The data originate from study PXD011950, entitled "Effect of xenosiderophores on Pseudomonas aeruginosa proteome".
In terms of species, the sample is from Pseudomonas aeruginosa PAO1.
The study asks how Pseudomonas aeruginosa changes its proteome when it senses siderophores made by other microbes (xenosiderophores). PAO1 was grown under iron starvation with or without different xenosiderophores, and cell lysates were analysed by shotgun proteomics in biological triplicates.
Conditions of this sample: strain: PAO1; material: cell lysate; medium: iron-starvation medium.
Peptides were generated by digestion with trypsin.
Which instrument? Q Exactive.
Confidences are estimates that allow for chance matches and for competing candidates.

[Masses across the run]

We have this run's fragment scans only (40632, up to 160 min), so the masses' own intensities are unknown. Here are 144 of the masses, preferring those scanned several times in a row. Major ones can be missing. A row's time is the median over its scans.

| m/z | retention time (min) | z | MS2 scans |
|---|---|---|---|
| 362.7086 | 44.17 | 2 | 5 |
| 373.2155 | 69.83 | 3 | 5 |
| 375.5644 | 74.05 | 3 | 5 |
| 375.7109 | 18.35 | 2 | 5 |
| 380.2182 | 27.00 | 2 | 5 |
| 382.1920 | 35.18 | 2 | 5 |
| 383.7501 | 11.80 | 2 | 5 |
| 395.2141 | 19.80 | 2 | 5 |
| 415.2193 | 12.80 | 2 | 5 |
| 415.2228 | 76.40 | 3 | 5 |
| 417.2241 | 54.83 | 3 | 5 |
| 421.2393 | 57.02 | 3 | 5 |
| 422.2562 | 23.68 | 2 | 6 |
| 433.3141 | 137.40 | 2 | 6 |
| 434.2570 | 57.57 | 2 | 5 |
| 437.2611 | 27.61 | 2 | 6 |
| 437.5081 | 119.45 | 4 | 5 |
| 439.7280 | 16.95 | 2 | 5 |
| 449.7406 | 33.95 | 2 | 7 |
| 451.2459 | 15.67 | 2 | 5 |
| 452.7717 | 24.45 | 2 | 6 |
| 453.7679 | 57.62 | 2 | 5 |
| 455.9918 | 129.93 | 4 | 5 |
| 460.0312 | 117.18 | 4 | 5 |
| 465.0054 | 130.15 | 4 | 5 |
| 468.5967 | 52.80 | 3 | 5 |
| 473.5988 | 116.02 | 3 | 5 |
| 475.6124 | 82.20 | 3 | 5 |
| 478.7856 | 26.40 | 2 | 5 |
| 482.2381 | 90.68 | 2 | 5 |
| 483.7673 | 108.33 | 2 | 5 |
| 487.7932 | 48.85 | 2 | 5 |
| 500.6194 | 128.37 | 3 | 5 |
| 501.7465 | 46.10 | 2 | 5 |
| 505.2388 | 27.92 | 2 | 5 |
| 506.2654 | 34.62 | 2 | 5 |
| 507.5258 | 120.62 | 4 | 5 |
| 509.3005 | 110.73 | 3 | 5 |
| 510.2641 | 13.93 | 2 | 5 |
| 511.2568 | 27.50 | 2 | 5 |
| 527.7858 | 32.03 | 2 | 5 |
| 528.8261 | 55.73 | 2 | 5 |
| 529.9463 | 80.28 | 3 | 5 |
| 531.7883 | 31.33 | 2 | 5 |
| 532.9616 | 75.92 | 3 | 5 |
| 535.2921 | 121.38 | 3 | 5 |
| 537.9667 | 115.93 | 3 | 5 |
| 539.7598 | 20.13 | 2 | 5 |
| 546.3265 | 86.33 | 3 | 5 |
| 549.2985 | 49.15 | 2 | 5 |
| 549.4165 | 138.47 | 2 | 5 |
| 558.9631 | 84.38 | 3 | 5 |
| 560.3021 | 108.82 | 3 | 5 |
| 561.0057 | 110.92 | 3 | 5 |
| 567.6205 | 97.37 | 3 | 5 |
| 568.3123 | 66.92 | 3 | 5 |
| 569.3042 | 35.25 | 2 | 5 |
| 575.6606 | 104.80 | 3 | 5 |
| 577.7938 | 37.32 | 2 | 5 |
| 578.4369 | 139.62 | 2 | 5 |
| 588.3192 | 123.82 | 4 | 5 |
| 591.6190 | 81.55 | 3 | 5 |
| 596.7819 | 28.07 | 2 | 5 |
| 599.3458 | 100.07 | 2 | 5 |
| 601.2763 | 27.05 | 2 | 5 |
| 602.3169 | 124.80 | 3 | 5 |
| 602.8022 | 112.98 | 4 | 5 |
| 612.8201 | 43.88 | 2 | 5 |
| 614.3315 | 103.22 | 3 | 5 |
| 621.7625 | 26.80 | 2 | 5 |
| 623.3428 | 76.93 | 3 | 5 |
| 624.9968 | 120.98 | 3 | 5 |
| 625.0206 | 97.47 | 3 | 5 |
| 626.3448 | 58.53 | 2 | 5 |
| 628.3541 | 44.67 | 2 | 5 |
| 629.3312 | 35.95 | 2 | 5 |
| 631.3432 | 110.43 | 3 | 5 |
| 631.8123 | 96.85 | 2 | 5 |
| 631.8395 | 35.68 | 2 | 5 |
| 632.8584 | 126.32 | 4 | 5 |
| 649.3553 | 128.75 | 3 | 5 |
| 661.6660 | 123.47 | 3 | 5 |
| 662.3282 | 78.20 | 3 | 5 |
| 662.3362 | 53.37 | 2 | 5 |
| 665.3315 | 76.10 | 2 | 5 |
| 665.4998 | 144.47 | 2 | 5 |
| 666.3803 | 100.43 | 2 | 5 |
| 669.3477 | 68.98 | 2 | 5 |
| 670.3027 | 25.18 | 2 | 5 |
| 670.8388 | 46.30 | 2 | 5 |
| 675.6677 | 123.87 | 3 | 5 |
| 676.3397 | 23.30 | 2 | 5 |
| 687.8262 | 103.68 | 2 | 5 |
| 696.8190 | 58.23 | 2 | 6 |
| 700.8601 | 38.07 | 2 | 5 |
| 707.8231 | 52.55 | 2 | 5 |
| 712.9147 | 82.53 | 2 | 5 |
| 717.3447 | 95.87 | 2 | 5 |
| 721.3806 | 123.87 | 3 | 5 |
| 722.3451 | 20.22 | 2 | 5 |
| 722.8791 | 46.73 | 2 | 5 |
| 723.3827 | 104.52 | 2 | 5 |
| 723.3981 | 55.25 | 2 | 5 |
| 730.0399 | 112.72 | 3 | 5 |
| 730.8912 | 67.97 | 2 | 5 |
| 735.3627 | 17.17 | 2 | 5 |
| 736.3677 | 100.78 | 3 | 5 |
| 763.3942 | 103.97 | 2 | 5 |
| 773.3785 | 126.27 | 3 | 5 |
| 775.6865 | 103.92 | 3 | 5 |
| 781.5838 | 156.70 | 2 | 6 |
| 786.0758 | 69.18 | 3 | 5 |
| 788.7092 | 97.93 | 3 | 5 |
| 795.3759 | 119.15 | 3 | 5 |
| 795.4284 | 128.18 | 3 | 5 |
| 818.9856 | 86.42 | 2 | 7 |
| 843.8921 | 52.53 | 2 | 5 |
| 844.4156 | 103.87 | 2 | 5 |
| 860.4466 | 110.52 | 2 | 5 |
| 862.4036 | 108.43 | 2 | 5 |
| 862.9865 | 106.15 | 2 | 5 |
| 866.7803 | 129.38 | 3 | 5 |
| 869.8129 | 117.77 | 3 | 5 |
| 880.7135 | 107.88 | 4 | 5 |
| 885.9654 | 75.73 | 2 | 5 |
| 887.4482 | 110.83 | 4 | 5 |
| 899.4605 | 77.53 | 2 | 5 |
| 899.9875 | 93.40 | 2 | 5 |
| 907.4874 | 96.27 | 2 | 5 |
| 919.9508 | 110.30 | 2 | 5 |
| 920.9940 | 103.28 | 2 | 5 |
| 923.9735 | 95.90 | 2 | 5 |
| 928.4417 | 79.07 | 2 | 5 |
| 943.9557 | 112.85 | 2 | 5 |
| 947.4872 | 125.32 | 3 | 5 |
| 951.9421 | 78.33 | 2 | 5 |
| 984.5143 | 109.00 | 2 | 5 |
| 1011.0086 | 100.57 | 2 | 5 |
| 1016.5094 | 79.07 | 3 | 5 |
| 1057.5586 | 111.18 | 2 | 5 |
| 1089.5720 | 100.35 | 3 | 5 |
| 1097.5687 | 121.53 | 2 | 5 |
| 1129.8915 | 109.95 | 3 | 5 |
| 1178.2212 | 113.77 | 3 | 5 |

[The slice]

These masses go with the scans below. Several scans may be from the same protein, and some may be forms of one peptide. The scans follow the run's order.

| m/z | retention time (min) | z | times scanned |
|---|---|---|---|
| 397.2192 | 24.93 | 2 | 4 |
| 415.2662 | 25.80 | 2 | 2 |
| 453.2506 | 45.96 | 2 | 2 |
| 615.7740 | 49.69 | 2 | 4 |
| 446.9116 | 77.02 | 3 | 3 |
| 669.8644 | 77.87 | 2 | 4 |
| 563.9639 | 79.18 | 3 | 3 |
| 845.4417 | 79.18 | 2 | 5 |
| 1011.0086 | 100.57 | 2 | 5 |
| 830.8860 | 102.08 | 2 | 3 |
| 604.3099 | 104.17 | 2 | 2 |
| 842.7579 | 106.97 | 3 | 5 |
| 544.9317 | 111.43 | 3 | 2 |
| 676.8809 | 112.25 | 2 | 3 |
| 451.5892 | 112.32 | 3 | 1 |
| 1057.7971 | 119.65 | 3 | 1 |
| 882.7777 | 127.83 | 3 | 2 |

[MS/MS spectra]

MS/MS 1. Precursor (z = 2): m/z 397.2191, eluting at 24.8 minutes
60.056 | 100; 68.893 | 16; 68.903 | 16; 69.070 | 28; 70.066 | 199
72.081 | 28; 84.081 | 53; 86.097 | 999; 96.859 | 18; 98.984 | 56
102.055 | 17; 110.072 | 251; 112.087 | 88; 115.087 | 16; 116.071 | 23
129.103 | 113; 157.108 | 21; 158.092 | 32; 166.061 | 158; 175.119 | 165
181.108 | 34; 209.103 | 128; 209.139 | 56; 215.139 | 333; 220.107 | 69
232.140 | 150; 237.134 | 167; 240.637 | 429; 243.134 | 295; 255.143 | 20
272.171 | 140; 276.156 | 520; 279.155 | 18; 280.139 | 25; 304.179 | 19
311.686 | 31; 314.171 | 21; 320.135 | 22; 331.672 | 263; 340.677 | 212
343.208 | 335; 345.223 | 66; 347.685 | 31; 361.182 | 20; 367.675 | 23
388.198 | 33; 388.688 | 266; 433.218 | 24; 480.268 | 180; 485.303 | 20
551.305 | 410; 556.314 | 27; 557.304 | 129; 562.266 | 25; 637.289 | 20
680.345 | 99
Annotated peaks: immonium L/I 86.097 | y_5 2+ 276.156 | y_4 2+ 240.637 | y_5 551.305 | y_3 343.208 | a_2 215.139 | b_2 243.134 | y_6-H2O 2+ 331.672 | immonium H 110.072 | y_6 2+ 340.677 | immonium P 70.066 | y_4 480.268 | y_1 175.119 | y_2 272.171 | internal AH 209.103 | y_6 680.345 | immonium R-NH3 112.087 | internal AH-CO 181.108 | y_1-NH3 158.092 | internal AHA 280.139 | b_4-H2O 433.218 | y_1-H2O 157.108 | b_3 314.171 | y_2-NH3 255.143 | immonium E 102.055
Peptide: IEAHAPR 0.99
Protein: Aspartate aminotransferase (aspC, P72173)

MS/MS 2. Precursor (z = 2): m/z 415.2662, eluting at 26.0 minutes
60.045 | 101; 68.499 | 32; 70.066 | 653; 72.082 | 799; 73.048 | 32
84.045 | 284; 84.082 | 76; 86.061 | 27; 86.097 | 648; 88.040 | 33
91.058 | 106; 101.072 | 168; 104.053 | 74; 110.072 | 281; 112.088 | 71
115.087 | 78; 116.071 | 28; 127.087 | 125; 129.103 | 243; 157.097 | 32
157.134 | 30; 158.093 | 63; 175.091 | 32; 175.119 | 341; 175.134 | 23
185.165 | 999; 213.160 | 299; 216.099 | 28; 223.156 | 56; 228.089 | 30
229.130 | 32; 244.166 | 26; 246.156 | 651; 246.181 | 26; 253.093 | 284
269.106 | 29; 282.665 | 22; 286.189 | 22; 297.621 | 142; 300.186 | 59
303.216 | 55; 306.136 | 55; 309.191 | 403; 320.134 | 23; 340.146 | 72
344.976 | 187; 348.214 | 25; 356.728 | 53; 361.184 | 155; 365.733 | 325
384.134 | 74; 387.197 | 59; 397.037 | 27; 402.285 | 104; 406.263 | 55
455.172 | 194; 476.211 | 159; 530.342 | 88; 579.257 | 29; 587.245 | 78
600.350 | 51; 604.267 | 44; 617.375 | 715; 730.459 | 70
Annotated peaks: a_2 185.165 | immonium V 72.082 | y_5 617.375 | immonium L/I 86.097 | y_5 2+ 309.191 | y_1 175.119 | y_6 2+ 365.733 | b_2 213.160 | immonium Q-NH3 84.045 | immonium Q 101.072 | y_3 402.285 | immonium S 60.045 | y_4 530.342 | immonium K-NH3 84.082 | immonium R-NH3 112.088 | y_6 730.459 | y_1-NH3 158.093 | y_2 303.216 | parent-H2O 2+ 406.263 | y_6-H2O 2+ 356.728 | y_5-NH3 600.350 | internal SQ 216.099 | y_2-NH3 286.189
Peptide: VLSQVKR 0.99
Protein: Aspartate aminotransferase (aspC, P72173)
Probably co-isolated: AMHDPSQDDAR (3+, m/z 414.84): y_2 246.156 | b_3 340.146 | y_3 361.184 | b_4 455.172 | y_4 476.211 | y_5 604.267

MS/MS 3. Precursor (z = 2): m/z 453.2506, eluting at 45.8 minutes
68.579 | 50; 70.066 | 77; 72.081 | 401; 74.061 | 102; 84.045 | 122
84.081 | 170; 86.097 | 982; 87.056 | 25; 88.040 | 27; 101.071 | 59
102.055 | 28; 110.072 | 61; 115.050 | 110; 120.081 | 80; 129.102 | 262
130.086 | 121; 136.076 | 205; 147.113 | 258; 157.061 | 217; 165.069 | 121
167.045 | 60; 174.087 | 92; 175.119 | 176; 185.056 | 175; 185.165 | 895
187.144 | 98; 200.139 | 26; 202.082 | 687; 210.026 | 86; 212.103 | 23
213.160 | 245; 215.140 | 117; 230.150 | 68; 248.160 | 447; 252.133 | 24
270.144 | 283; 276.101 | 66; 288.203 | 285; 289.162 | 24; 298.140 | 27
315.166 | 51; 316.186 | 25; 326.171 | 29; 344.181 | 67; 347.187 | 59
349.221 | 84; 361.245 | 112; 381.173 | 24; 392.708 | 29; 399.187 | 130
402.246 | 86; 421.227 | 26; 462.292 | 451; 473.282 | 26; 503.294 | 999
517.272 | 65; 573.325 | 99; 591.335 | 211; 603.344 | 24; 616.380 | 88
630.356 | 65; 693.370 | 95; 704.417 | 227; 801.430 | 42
Annotated peaks: immonium L/I 86.097 | b_2 202.082 | y_4 462.292 | y_2 248.160 | y_1-H2O 129.102 | y_1 147.113 | y_6 704.417 | y_5 591.335 | b_2-NH3 185.056 | immonium K-NH3 84.081 | immonium E-H2O 84.045 | y_1-NH3 130.086 | y_3 361.245 | immonium T 74.061 | y_5-H2O 573.325 | a_2 174.087 | y_2-H2O 230.150 | internal LET 344.181 | b_3 315.166 | y_7-NH3 801.430 | internal LET-H2O 326.171 | immonium E 102.055 | b_3-NH3 298.140 | immonium N 87.056 | internal TIT 316.186
Peptide: SNLETITK 0.99
Protein: Aspartate aminotransferase (aspC, P72173)

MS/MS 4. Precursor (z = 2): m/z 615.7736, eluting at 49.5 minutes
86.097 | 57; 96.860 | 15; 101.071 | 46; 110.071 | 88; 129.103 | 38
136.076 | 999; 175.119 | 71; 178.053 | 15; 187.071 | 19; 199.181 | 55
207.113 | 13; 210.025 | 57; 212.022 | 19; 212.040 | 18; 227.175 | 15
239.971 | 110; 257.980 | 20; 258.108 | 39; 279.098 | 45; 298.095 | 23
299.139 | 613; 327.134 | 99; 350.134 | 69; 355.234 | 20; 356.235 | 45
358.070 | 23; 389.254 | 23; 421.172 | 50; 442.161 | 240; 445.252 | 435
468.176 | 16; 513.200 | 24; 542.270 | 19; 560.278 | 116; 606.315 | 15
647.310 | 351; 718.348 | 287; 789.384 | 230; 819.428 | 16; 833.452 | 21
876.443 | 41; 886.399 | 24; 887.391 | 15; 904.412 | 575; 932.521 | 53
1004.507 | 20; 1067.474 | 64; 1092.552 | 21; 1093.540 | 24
Annotated peaks: immonium Y 136.076 | a_2 299.139 | y_9 904.412 | y_4 445.252 | y_6 647.310 | y_7 718.348 | b_3 442.161 | y_8 789.384 | y_5 560.278 | b_2 327.134 | y_1 175.119 | internal YDA 350.134 | y_10 1067.474 | internal YDAA 421.172 | internal YD 279.098 | internal DAA 258.108 | b_4 513.200 | y_9-H2O 886.399 | internal DA 187.071 | y_9-NH3 887.391
Peptide: YYDAASN[Deamidated]GVNR 0.99
Protein: Aspartate aminotransferase (aspC, P72173)

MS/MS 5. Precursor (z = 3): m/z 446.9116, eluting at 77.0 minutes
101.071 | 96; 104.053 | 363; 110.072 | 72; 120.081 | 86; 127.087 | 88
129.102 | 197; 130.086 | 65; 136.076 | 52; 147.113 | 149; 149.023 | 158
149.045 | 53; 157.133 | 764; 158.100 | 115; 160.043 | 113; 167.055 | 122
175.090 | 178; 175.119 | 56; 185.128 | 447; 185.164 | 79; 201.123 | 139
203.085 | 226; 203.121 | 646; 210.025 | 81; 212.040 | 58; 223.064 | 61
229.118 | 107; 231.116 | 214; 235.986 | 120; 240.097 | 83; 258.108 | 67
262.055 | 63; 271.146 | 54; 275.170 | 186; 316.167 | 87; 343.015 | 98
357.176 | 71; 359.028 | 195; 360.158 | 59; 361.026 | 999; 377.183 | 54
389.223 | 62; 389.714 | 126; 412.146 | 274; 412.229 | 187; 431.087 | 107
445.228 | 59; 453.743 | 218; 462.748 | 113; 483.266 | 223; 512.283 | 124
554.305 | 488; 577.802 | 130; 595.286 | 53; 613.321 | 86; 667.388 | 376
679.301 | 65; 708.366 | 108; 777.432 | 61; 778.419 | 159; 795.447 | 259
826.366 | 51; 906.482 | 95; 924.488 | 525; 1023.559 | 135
Annotated peaks: a_2 157.133 | internal MV-CO 203.121 | y_9 924.488 | y_6 554.305 | b_2 185.128 | y_7 667.388 | immonium M 104.053 | y_8 795.447 | internal AM 203.085 | y_5 483.266 | y_9-H2O 2+ 453.743 | internal MV 231.116 | y_1-H2O 129.102 | y_4 412.229 | y_3 275.170 | internal AM-CO 175.090 | y_8-NH3 778.419 | y_1 147.113 | y_2-NH3 201.123 | y_10 1023.559 | y_11 2+ 577.802 | y_8-NH3 2+ 389.714 | y_10 2+ 512.283 | y_9 2+ 462.748 | internal VE 229.118 | immonium Q 101.071 | y_9-H2O 906.482 | b_3 316.167 | y_12 2+ 613.321 | internal EQ-H2O 240.097 | immonium H 110.072 | internal VEQ 357.176 | internal EQ 258.108 | y_1-NH3 130.086 | internal MVE 360.158
Peptide: LAMVEQLAAHGAK 0.99
Protein: Aspartate aminotransferase (aspC, P72173)

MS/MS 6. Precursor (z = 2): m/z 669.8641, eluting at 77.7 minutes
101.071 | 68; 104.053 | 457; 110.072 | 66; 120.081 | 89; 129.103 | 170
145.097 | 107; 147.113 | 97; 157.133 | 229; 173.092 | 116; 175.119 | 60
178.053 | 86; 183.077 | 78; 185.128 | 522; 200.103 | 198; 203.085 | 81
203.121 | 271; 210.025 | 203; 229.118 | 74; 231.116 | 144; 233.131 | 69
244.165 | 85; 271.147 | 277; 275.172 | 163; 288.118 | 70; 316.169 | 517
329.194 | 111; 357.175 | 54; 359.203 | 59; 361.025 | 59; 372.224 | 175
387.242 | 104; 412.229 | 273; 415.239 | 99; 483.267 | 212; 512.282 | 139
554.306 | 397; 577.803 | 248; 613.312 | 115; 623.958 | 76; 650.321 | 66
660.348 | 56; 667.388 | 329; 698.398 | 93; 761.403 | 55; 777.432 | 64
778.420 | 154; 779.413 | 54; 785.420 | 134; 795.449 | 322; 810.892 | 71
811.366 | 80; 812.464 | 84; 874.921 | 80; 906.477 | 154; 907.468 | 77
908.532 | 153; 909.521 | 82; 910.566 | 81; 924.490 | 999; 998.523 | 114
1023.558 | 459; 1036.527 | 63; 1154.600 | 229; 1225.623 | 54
The same neutral mass as scan 5, in a different charge state. Recurring here: scan 5's y_5, y_6, y_7, y_8, y_9, y_10, y_10 2+ and y_11 2+.
Annotated peaks: y_9 924.490 | b_2 185.128 | b_3 316.169 | y_10 1023.558 | immonium M 104.053 | y_6 554.306 | y_7 667.388 | y_8 795.449 | y_4 412.229 | internal MV-CO 203.121 | y_11 2+ 577.803 | y_11 1154.600 | a_2 157.133 | y_5 483.267 | y_1-H2O 129.103 | y_3 275.172 | y_8-NH3 778.420 | y_9-H2O 906.477 | internal MV 231.116 | y_10 2+ 512.282 | b_7 785.420 | a_4 387.242 | b_4 415.239 | y_1 147.113 | internal AM 203.085 | y_9-NH3 907.468 | internal VE 229.118 | immonium Q 101.071 | immonium H 110.072 | internal VEQ 357.175 | y_12 1225.623
Peptide: LAMVEQLAAHGAK 0.99
Protein: Aspartate aminotransferase (aspC, P72173)

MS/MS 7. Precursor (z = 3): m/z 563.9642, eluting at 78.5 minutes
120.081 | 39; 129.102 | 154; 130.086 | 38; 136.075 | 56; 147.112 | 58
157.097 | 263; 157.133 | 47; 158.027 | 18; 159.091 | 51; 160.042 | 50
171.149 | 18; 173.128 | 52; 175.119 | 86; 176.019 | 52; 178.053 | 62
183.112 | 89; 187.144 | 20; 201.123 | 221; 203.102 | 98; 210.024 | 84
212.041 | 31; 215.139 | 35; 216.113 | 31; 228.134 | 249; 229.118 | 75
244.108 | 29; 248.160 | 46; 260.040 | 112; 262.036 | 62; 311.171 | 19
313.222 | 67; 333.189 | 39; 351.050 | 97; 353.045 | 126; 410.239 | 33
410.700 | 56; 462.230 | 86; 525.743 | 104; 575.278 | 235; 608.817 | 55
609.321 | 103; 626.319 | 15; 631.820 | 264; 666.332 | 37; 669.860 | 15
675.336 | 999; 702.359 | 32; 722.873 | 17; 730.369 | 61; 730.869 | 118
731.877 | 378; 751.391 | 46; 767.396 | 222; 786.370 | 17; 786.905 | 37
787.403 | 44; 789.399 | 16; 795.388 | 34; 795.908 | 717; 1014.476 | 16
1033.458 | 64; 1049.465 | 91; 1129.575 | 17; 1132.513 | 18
Annotated peaks: y_12 2+ 675.336 | y_15 2+ 795.908 | y_13 2+ 731.877 | y_11 2+ 631.820 | b_2 157.097 | b_3 228.134 | y_10 2+ 575.278 | y_14 2+ 767.396 | internal LS 201.123 | a_2 129.102 | y_9 2+ 525.743 | internal LS-H2O 183.112 | y_1 175.119 | y_4 462.230 | y_9-NH3 1033.458 | y_7 2+ 410.700 | internal LS-CO 173.128 | y_15-H2O 2+ 13C 787.403 | y_3 333.189 | y_12-H2O 2+ 666.332 | y_15-H2O 2+ 786.905 | b_5-H2O 410.239 | y_10-NH3 1132.513 | b_14 2+ 722.873
Peptide: VGALSIVTESRDESAR 0.99
Protein: Aspartate aminotransferase (aspC, P72173)

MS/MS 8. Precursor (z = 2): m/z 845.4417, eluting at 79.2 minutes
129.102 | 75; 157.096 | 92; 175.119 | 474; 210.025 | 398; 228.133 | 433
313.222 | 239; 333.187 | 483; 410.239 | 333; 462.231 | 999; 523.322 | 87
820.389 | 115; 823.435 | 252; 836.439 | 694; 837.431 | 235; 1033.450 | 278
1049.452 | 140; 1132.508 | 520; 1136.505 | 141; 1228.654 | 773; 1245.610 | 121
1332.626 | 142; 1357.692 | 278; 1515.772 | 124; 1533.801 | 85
Same neutral mass as scan 7, at another charge. The peaks in common include that scan's b_2, b_3, y_1, y_3 and y_4.
Annotated peaks: y_4 462.231 | b_12 1228.654 | parent-H2O 2+ 836.439 | y_10-NH3 1132.508 | y_3 333.187 | y_1 175.119 | b_3 228.133 | b_5-H2O 410.239 | y_9-NH3 1033.450 | b_13 1357.692 | y_12-NH3 1332.626 | b_15 1515.772 | y_11-NH3 1245.610 | y_7 820.389 | b_2 157.096 | b_6-H2O 523.322 | y_14 1533.801 | a_2 129.102
Peptide: VGALSIVTESRDESAR 0.90
Protein: Aspartate aminotransferase (aspC, P72173)

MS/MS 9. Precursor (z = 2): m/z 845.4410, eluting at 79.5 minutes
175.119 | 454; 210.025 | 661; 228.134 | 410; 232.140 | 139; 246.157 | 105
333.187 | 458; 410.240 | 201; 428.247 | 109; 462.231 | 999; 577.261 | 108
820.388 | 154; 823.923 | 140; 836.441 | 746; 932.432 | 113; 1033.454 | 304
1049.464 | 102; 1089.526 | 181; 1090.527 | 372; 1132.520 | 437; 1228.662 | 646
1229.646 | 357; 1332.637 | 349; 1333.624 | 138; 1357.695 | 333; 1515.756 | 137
The same precursor as scan 8 and at about the same time. Shared peaks include scan 8's b_3, b_12, b_13, b_15, y_1, y_3, y_4 and y_7.
Annotated peaks: y_4 462.231 | parent-H2O 2+ 836.441 | b_12 1228.662 | y_3 333.187 | y_1 175.119 | y_10-NH3 1132.520 | b_3 228.134 | y_12-NH3 1332.637 | b_13 1357.695 | y_9-NH3 1033.454 | b_5-H2O 410.240 | y_7 820.388 | b_15 1515.756 | b_5 428.247 | y_5 577.261 | y_2 246.157
Peptide: VGALSIVTESRDESAR 0.99
Protein: Aspartate aminotransferase (aspC, P72173)

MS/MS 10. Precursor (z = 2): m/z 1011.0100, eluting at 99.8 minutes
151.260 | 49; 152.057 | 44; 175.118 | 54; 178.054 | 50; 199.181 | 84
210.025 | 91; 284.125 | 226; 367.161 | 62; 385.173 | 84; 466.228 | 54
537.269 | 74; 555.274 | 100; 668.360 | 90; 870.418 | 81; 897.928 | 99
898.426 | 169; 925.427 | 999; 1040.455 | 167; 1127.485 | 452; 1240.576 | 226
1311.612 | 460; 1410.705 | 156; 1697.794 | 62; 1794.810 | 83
Annotated peaks: y_7 925.427 | y_11 1311.612 | y_9 1127.485 | internal PDA 284.125 | y_10 1240.576 | y_16 2+ 13C 898.426 | y_8 1040.455 | y_4 555.274 | y_16 2+ 897.928 | internal PDAT 385.173 | a_2 199.181 | y_15 1697.794 | y_1 175.118
Peptide: LLPDATVAISDPSWENHR 0.99
Protein: Aspartate aminotransferase (aspC, P72173)

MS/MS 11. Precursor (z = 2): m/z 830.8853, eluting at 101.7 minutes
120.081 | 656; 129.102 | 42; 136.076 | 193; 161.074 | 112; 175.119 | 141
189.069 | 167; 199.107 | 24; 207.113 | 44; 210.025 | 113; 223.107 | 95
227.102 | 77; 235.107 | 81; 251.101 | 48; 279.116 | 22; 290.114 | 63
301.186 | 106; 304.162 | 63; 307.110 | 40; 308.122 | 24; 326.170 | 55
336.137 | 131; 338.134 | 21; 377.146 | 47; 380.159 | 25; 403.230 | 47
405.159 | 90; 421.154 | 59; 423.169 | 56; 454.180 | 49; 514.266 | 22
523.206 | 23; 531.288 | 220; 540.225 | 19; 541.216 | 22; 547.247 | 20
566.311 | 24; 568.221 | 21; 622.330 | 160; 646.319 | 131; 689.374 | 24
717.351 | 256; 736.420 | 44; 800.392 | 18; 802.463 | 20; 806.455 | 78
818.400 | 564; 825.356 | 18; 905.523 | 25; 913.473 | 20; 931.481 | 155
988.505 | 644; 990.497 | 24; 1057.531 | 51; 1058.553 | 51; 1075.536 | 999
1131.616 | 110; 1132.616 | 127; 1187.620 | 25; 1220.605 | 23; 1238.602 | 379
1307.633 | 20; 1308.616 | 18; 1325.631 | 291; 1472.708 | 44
Annotated peaks: y_10 1075.536 | immonium F 120.081 | y_9 988.505 | y_7 818.400 | y_11 1238.602 | y_12 1325.631 | y_6 717.351 | y_4 531.288 | immonium Y 136.076 | b_2 189.069 | y_8 931.481 | y_1 175.119 | y_5 646.319 | b_3 336.137 | a_2 161.074 | b_4-H2O 405.159 | internal FS 235.107 | y_2 304.162 | internal YSG-H2O 290.114 | b_4 423.169 | y_10-H2O 1057.531 | y_3 403.230 | y_13 1472.708 | internal FS-CO 207.113 | internal YSG 308.122 | internal MF 279.116 | y_4-NH3 514.266 | internal SYS 338.134 | b_5-H2O 568.221 | y_12-H2O 1307.633 | y_8-H2O 913.473 | y_7-H2O 800.392 | b_8-H2O 825.356 | y_12-NH3 1308.616
Peptide: GMFSYSGLTADQVER 0.99
Protein: Aspartate aminotransferase (aspC, P72173)
Probably co-isolated: YSDNGTSVSSVNFPEVALPSHPGK (3+, m/z 830.40): b_2 251.101 | y_3 301.186 | y_6 622.330 | y_8 806.455 | y_9 905.523 | y_11 1131.616

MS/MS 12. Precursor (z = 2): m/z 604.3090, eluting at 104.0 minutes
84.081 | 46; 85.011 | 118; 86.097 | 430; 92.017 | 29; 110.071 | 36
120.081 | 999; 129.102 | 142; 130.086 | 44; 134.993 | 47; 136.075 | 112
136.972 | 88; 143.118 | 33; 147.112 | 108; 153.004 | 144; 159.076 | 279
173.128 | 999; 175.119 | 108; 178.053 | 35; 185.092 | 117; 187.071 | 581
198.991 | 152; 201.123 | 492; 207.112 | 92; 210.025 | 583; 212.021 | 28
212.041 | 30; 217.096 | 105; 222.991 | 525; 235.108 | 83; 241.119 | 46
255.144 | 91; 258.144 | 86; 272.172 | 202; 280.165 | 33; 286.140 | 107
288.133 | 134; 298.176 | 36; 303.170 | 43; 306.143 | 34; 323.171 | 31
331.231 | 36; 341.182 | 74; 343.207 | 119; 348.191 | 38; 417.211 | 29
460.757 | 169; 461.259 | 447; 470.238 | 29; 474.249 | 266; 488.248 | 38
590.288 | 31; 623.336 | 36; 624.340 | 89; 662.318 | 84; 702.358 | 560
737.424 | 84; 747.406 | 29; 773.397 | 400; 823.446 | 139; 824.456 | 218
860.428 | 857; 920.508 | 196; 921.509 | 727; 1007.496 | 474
Annotated peaks: immonium F 120.081 | a_2 173.128 | y_8 860.428 | y_6 702.358 | b_2 201.123 | y_9 1007.496 | immonium L/I 86.097 | y_7 773.397 | internal SA 159.076 | y_4 474.249 | y_2 272.172 | internal FSA-H2O 288.133 | y_3 343.207 | y_1 175.119 | internal FS-H2O 217.096 | internal FS-CO 207.112 | y_2-NH3 255.144 | internal SAV 258.144 | internal FS 235.108 | b_3 348.191 | b_5-H2O 488.248 | internal FSA 306.143 | b_4-H2O 417.211
Peptide: SLFSAVEMAPR 0.99
Protein: Aspartate aminotransferase (aspC, P72173)
Probably co-isolated: DAVPSIYEALK (2+, m/z 603.33): y_1 147.112 | b_2 187.071 | b_3 286.140 | y_3 331.231 | y_5 623.336 | y_8 920.508

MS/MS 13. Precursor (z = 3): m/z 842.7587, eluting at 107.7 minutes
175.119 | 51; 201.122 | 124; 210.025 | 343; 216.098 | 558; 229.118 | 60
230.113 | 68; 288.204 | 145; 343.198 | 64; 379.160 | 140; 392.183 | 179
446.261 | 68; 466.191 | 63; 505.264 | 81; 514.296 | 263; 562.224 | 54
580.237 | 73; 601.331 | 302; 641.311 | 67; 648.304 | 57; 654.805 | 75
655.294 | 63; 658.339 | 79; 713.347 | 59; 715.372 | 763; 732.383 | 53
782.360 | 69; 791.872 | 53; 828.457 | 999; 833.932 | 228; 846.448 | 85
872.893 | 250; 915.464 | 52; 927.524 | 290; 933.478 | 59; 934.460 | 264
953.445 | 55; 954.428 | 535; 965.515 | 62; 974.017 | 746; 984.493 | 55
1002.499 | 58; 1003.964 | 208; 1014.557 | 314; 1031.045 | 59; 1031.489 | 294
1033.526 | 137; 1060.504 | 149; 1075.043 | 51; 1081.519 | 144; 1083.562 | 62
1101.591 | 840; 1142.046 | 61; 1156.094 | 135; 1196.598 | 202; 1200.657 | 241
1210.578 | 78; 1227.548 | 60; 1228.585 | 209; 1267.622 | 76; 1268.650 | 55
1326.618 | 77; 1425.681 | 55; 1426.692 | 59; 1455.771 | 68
Annotated peaks: y_7 828.457 | y_10 1101.591 | y_6 715.372 | y_19 2+ 974.017 | b_2 216.098 | y_9 1014.557 | y_5 601.331 | y_8 927.524 | y_4 514.296 | y_11 1200.657 | y_2 288.204 | b_3 379.160 | y_22 2+ 1156.094 | b_13 1326.618 | b_13-H2O 2+ 654.805 | b_5 580.237 | b_13-NH3 2+ 655.294 | b_4 466.191 | y_19-NH3 2+ 965.515 | y_10-H2O 1083.562 | b_12 1227.548 | b_14 13C 1426.692 | y_20 2+ 1031.045 | b_14 2+ 713.347 | b_14 1425.681 | b_5-H2O 562.224 | b_16-NH3 2+ 791.872 | y_1 175.119
Peptide: TNYSNPPTHGASVVSSVLNSPELR 0.99
Protein: Aspartate aminotransferase (aspC, P72173)

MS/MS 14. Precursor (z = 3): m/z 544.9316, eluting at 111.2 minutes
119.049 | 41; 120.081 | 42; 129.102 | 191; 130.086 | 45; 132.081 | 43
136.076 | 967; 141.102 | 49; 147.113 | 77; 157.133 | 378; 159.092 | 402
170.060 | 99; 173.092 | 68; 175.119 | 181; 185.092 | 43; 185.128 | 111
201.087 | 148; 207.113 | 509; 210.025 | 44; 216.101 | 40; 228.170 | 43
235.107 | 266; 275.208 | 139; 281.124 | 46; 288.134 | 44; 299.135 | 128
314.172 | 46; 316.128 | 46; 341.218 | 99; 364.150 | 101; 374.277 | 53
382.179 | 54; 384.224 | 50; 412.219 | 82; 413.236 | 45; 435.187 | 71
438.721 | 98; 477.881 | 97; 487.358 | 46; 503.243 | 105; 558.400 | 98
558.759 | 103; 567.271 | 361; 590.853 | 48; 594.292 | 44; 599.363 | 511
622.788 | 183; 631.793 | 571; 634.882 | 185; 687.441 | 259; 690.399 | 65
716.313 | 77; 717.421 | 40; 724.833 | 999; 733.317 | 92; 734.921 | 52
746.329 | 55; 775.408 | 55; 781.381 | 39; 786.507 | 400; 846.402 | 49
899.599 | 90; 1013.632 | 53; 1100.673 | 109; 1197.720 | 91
Annotated peaks: y_11 2+ 724.833 | y_10 2+ 631.793 | immonium W 159.092 | a_2 157.133 | y_9 2+ 567.271 | y_10-H2O 2+ 622.788 | y_1 175.119 | b_2 185.128 | y_8 2+ 503.243 | y_9-NH3 2+ 558.759 | y_7 2+ 438.721 | y_11-NH3 2+ 716.313 | y_6-NH3 746.329 | y_6 2+ 382.179 | y_12 2+ 781.381
Peptide: ALWEQELGEMRDR 0.99
Protein: Aspartate aminotransferase (aspC, P72173)
Probably co-isolated: YAEAPSNIVEALVKK (3+, m/z 544.64): y_1 147.113 | b_2 235.107 | y_2 275.208 | b_3 364.150 | y_3 374.277 | b_4 435.187 | y_4 487.358 | y_5 558.400 | y_6 687.441 | b_7 733.317 | y_7 786.507 | b_8 846.402 | y_9 1013.632 | y_10 1100.673 | y_11 1197.720

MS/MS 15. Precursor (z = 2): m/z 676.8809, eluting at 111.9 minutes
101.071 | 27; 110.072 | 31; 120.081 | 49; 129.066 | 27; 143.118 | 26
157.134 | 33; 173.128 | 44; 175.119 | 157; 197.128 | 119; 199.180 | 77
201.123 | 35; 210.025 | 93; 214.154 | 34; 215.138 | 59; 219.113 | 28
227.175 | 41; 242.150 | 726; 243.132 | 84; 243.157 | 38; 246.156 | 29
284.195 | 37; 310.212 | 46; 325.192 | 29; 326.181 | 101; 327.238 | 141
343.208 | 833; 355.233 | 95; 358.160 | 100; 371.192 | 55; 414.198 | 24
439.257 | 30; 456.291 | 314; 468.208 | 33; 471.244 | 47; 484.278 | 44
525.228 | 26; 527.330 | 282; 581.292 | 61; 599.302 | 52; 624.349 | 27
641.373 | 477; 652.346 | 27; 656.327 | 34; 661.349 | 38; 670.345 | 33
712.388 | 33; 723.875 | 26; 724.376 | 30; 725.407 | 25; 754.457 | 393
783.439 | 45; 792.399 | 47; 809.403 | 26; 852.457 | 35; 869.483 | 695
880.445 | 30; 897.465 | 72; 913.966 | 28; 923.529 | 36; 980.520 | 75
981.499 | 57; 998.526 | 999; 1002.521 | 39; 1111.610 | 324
Annotated peaks: y_9 998.526 | y_3 343.208 | b_3 242.150 | y_8 869.483 | y_6 641.373 | y_7 754.457 | y_10 1111.610 | y_4 456.291 | y_5 527.330 | y_1 175.119 | a_4 327.238 | y_3-NH3 326.181 | internal LED 358.160 | b_4 355.233 | internal LE 243.132 | internal LL-CO 199.180 | y_9-H2O 980.520 | b_9 897.465 | b_6-H2O 581.292 | internal LE-CO 215.138 | y_9-NH3 981.499 | b_6 599.302 | internal LLED 471.244 | b_5 484.278 | internal LL 227.175 | internal GLL 284.195 | y_8-NH3 852.457 | a_3 214.154 | b_7 712.388 | b_9-NH3 880.445 | y_2 246.156 | y_6-NH3 624.349 | a_2 101.071 | b_2 129.066 | b_8-NH3 809.403 | internal DLNA 414.198
Peptide: AGLLEDLNALPAR 0.99
Protein: Aspartate aminotransferase (aspC, P72173)

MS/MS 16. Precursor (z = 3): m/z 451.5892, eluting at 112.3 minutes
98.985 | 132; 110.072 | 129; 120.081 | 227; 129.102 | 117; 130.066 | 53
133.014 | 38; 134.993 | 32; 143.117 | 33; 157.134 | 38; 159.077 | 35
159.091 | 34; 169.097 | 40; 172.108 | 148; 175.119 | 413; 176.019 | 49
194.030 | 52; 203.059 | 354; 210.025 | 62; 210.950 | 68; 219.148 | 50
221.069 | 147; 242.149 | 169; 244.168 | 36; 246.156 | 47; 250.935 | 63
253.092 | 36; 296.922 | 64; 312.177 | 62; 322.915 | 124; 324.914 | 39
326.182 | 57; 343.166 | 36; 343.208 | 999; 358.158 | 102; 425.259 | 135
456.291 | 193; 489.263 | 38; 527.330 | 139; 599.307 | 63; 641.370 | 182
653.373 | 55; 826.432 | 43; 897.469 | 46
Same neutral mass as scan 15, in a different charge state and at about the same time. The peaks in common include that scan's b_6, b_9, y_1, y_2, y_3, y_4, y_5 and y_6.
Annotated peaks: y_3 343.208 | y_1 175.119 | y_4 456.291 | y_6 641.370 | b_3 242.149 | y_3 2+ 172.108 | y_5 527.330 | internal LED 358.158 | b_6 599.307 | y_3-NH3 326.182 | y_2 246.156 | b_9 897.469 | b_8 826.432 | internal PA 169.097
Peptide: AGLLEDLNALPAR 0.99
Protein: Aspartate aminotransferase (aspC, P72173)

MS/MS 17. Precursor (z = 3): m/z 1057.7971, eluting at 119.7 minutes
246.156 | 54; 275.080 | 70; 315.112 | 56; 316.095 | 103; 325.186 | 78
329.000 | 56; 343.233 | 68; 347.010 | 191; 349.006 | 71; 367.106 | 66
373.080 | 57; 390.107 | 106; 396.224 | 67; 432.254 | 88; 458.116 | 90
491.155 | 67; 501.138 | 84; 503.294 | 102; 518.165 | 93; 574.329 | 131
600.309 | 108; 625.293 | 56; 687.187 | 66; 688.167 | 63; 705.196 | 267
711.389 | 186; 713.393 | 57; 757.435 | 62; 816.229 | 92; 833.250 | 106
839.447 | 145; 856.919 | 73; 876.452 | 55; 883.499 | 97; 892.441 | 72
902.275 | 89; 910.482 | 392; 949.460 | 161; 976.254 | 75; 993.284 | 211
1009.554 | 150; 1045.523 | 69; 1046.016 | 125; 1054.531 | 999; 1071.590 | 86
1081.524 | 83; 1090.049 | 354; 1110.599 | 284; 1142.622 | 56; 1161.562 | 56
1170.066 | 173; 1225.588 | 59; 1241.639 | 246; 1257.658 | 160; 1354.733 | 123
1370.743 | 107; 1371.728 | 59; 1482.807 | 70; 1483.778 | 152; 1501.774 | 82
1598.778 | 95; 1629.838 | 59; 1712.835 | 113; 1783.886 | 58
Annotated peaks: -
Peptide: not identified

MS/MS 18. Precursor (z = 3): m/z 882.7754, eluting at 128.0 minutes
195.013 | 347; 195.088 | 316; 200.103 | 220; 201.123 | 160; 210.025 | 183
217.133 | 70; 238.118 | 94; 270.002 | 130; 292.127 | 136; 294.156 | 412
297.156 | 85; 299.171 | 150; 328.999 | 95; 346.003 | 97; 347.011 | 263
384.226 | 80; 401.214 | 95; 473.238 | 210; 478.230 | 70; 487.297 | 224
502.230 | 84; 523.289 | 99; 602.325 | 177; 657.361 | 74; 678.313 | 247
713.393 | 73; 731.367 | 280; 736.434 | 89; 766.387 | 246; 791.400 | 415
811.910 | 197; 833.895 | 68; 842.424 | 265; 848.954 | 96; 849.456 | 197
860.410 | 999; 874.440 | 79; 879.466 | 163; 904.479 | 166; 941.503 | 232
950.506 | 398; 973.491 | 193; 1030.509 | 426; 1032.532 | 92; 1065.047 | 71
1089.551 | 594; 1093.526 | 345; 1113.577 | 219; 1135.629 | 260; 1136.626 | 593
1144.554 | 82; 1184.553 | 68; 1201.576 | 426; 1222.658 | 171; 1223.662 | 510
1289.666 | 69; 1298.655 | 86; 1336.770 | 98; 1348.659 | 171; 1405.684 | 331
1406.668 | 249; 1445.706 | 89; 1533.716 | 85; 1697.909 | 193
Annotated peaks: y_8 860.410 | y_12 1201.576 | y_10 1030.509 | b_3 294.156 | b_9 950.506 | y_14 1405.684 | b_2 195.088 | y_7 731.367 | b_7 766.387 | y_5 487.297 | b_10 1113.577 | internal PFLD 473.238 | y_9 973.491 | y_6 602.325 | y_13 1348.659 | b_8 879.466 | b_13 1445.706 | b_12 1298.655 | y_15 1533.716 | y_11 1144.554 | internal PFLDIA 657.361 | y_12-NH3 1184.553
Peptide: GHVPFLDIAYQGFGNGIEEDAAAVR 0.90
Protein: Aspartate aminotransferase (aspC, P72173)
Probably co-isolated: AIAQVGTISANSDESIGQIIAEAMEK (3+, m/z 882.78): b_4 384.226 | y_4 478.230 | y_6 678.313 | y_7 791.400 | y_8 904.479 | y_9 1032.532 | y_10 1089.551 | y_12 1289.666

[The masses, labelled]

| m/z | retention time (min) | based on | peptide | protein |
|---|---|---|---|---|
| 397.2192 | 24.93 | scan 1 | IEAHAPR | aspC |
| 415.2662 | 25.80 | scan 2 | VLSQVKR | aspC |
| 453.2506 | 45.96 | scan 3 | SNLETITK | aspC |
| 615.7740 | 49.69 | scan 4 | YYDAASN[Deamidated]GVNR | aspC |
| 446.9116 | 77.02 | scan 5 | LAMVEQLAAHGAK | aspC |
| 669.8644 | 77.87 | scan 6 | LAMVEQLAAHGAK | aspC |
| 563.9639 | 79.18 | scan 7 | VGALSIVTESRDESAR | aspC |
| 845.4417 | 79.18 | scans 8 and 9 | VGALSIVTESRDESAR | aspC |
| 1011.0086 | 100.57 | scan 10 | LLPDATVAISDPSWENHR | aspC |
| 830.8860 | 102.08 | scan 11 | GMFSYSGLTADQVER | aspC |
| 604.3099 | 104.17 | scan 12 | SLFSAVEMAPR | aspC |
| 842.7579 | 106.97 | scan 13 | TNYSNPPTHGASVVSSVLNSPELR | aspC |
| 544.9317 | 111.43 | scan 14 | ALWEQELGEMRDR | aspC |
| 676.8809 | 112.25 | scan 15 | AGLLEDLNALPAR | aspC |
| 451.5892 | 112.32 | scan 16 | AGLLEDLNALPAR | aspC |
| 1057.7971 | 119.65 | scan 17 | unknown | - |
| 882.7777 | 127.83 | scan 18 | GHVPFLDIAYQGFGNGIEEDAAAVR | aspC |

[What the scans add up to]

- Scans 1, 2, 3, 4, 5, 6, 7, 8, 9, 10, 11, 12, 13, 14, 15, 16 and 18: 13 peptides of Aspartate aminotransferase (aspC, P72173). These scans cover residues 2-12, 59-65, 119-136, 151-174, 207-231, 257-279, 283-319, 325-337, 348-362 and 385-392 of its 398 residues.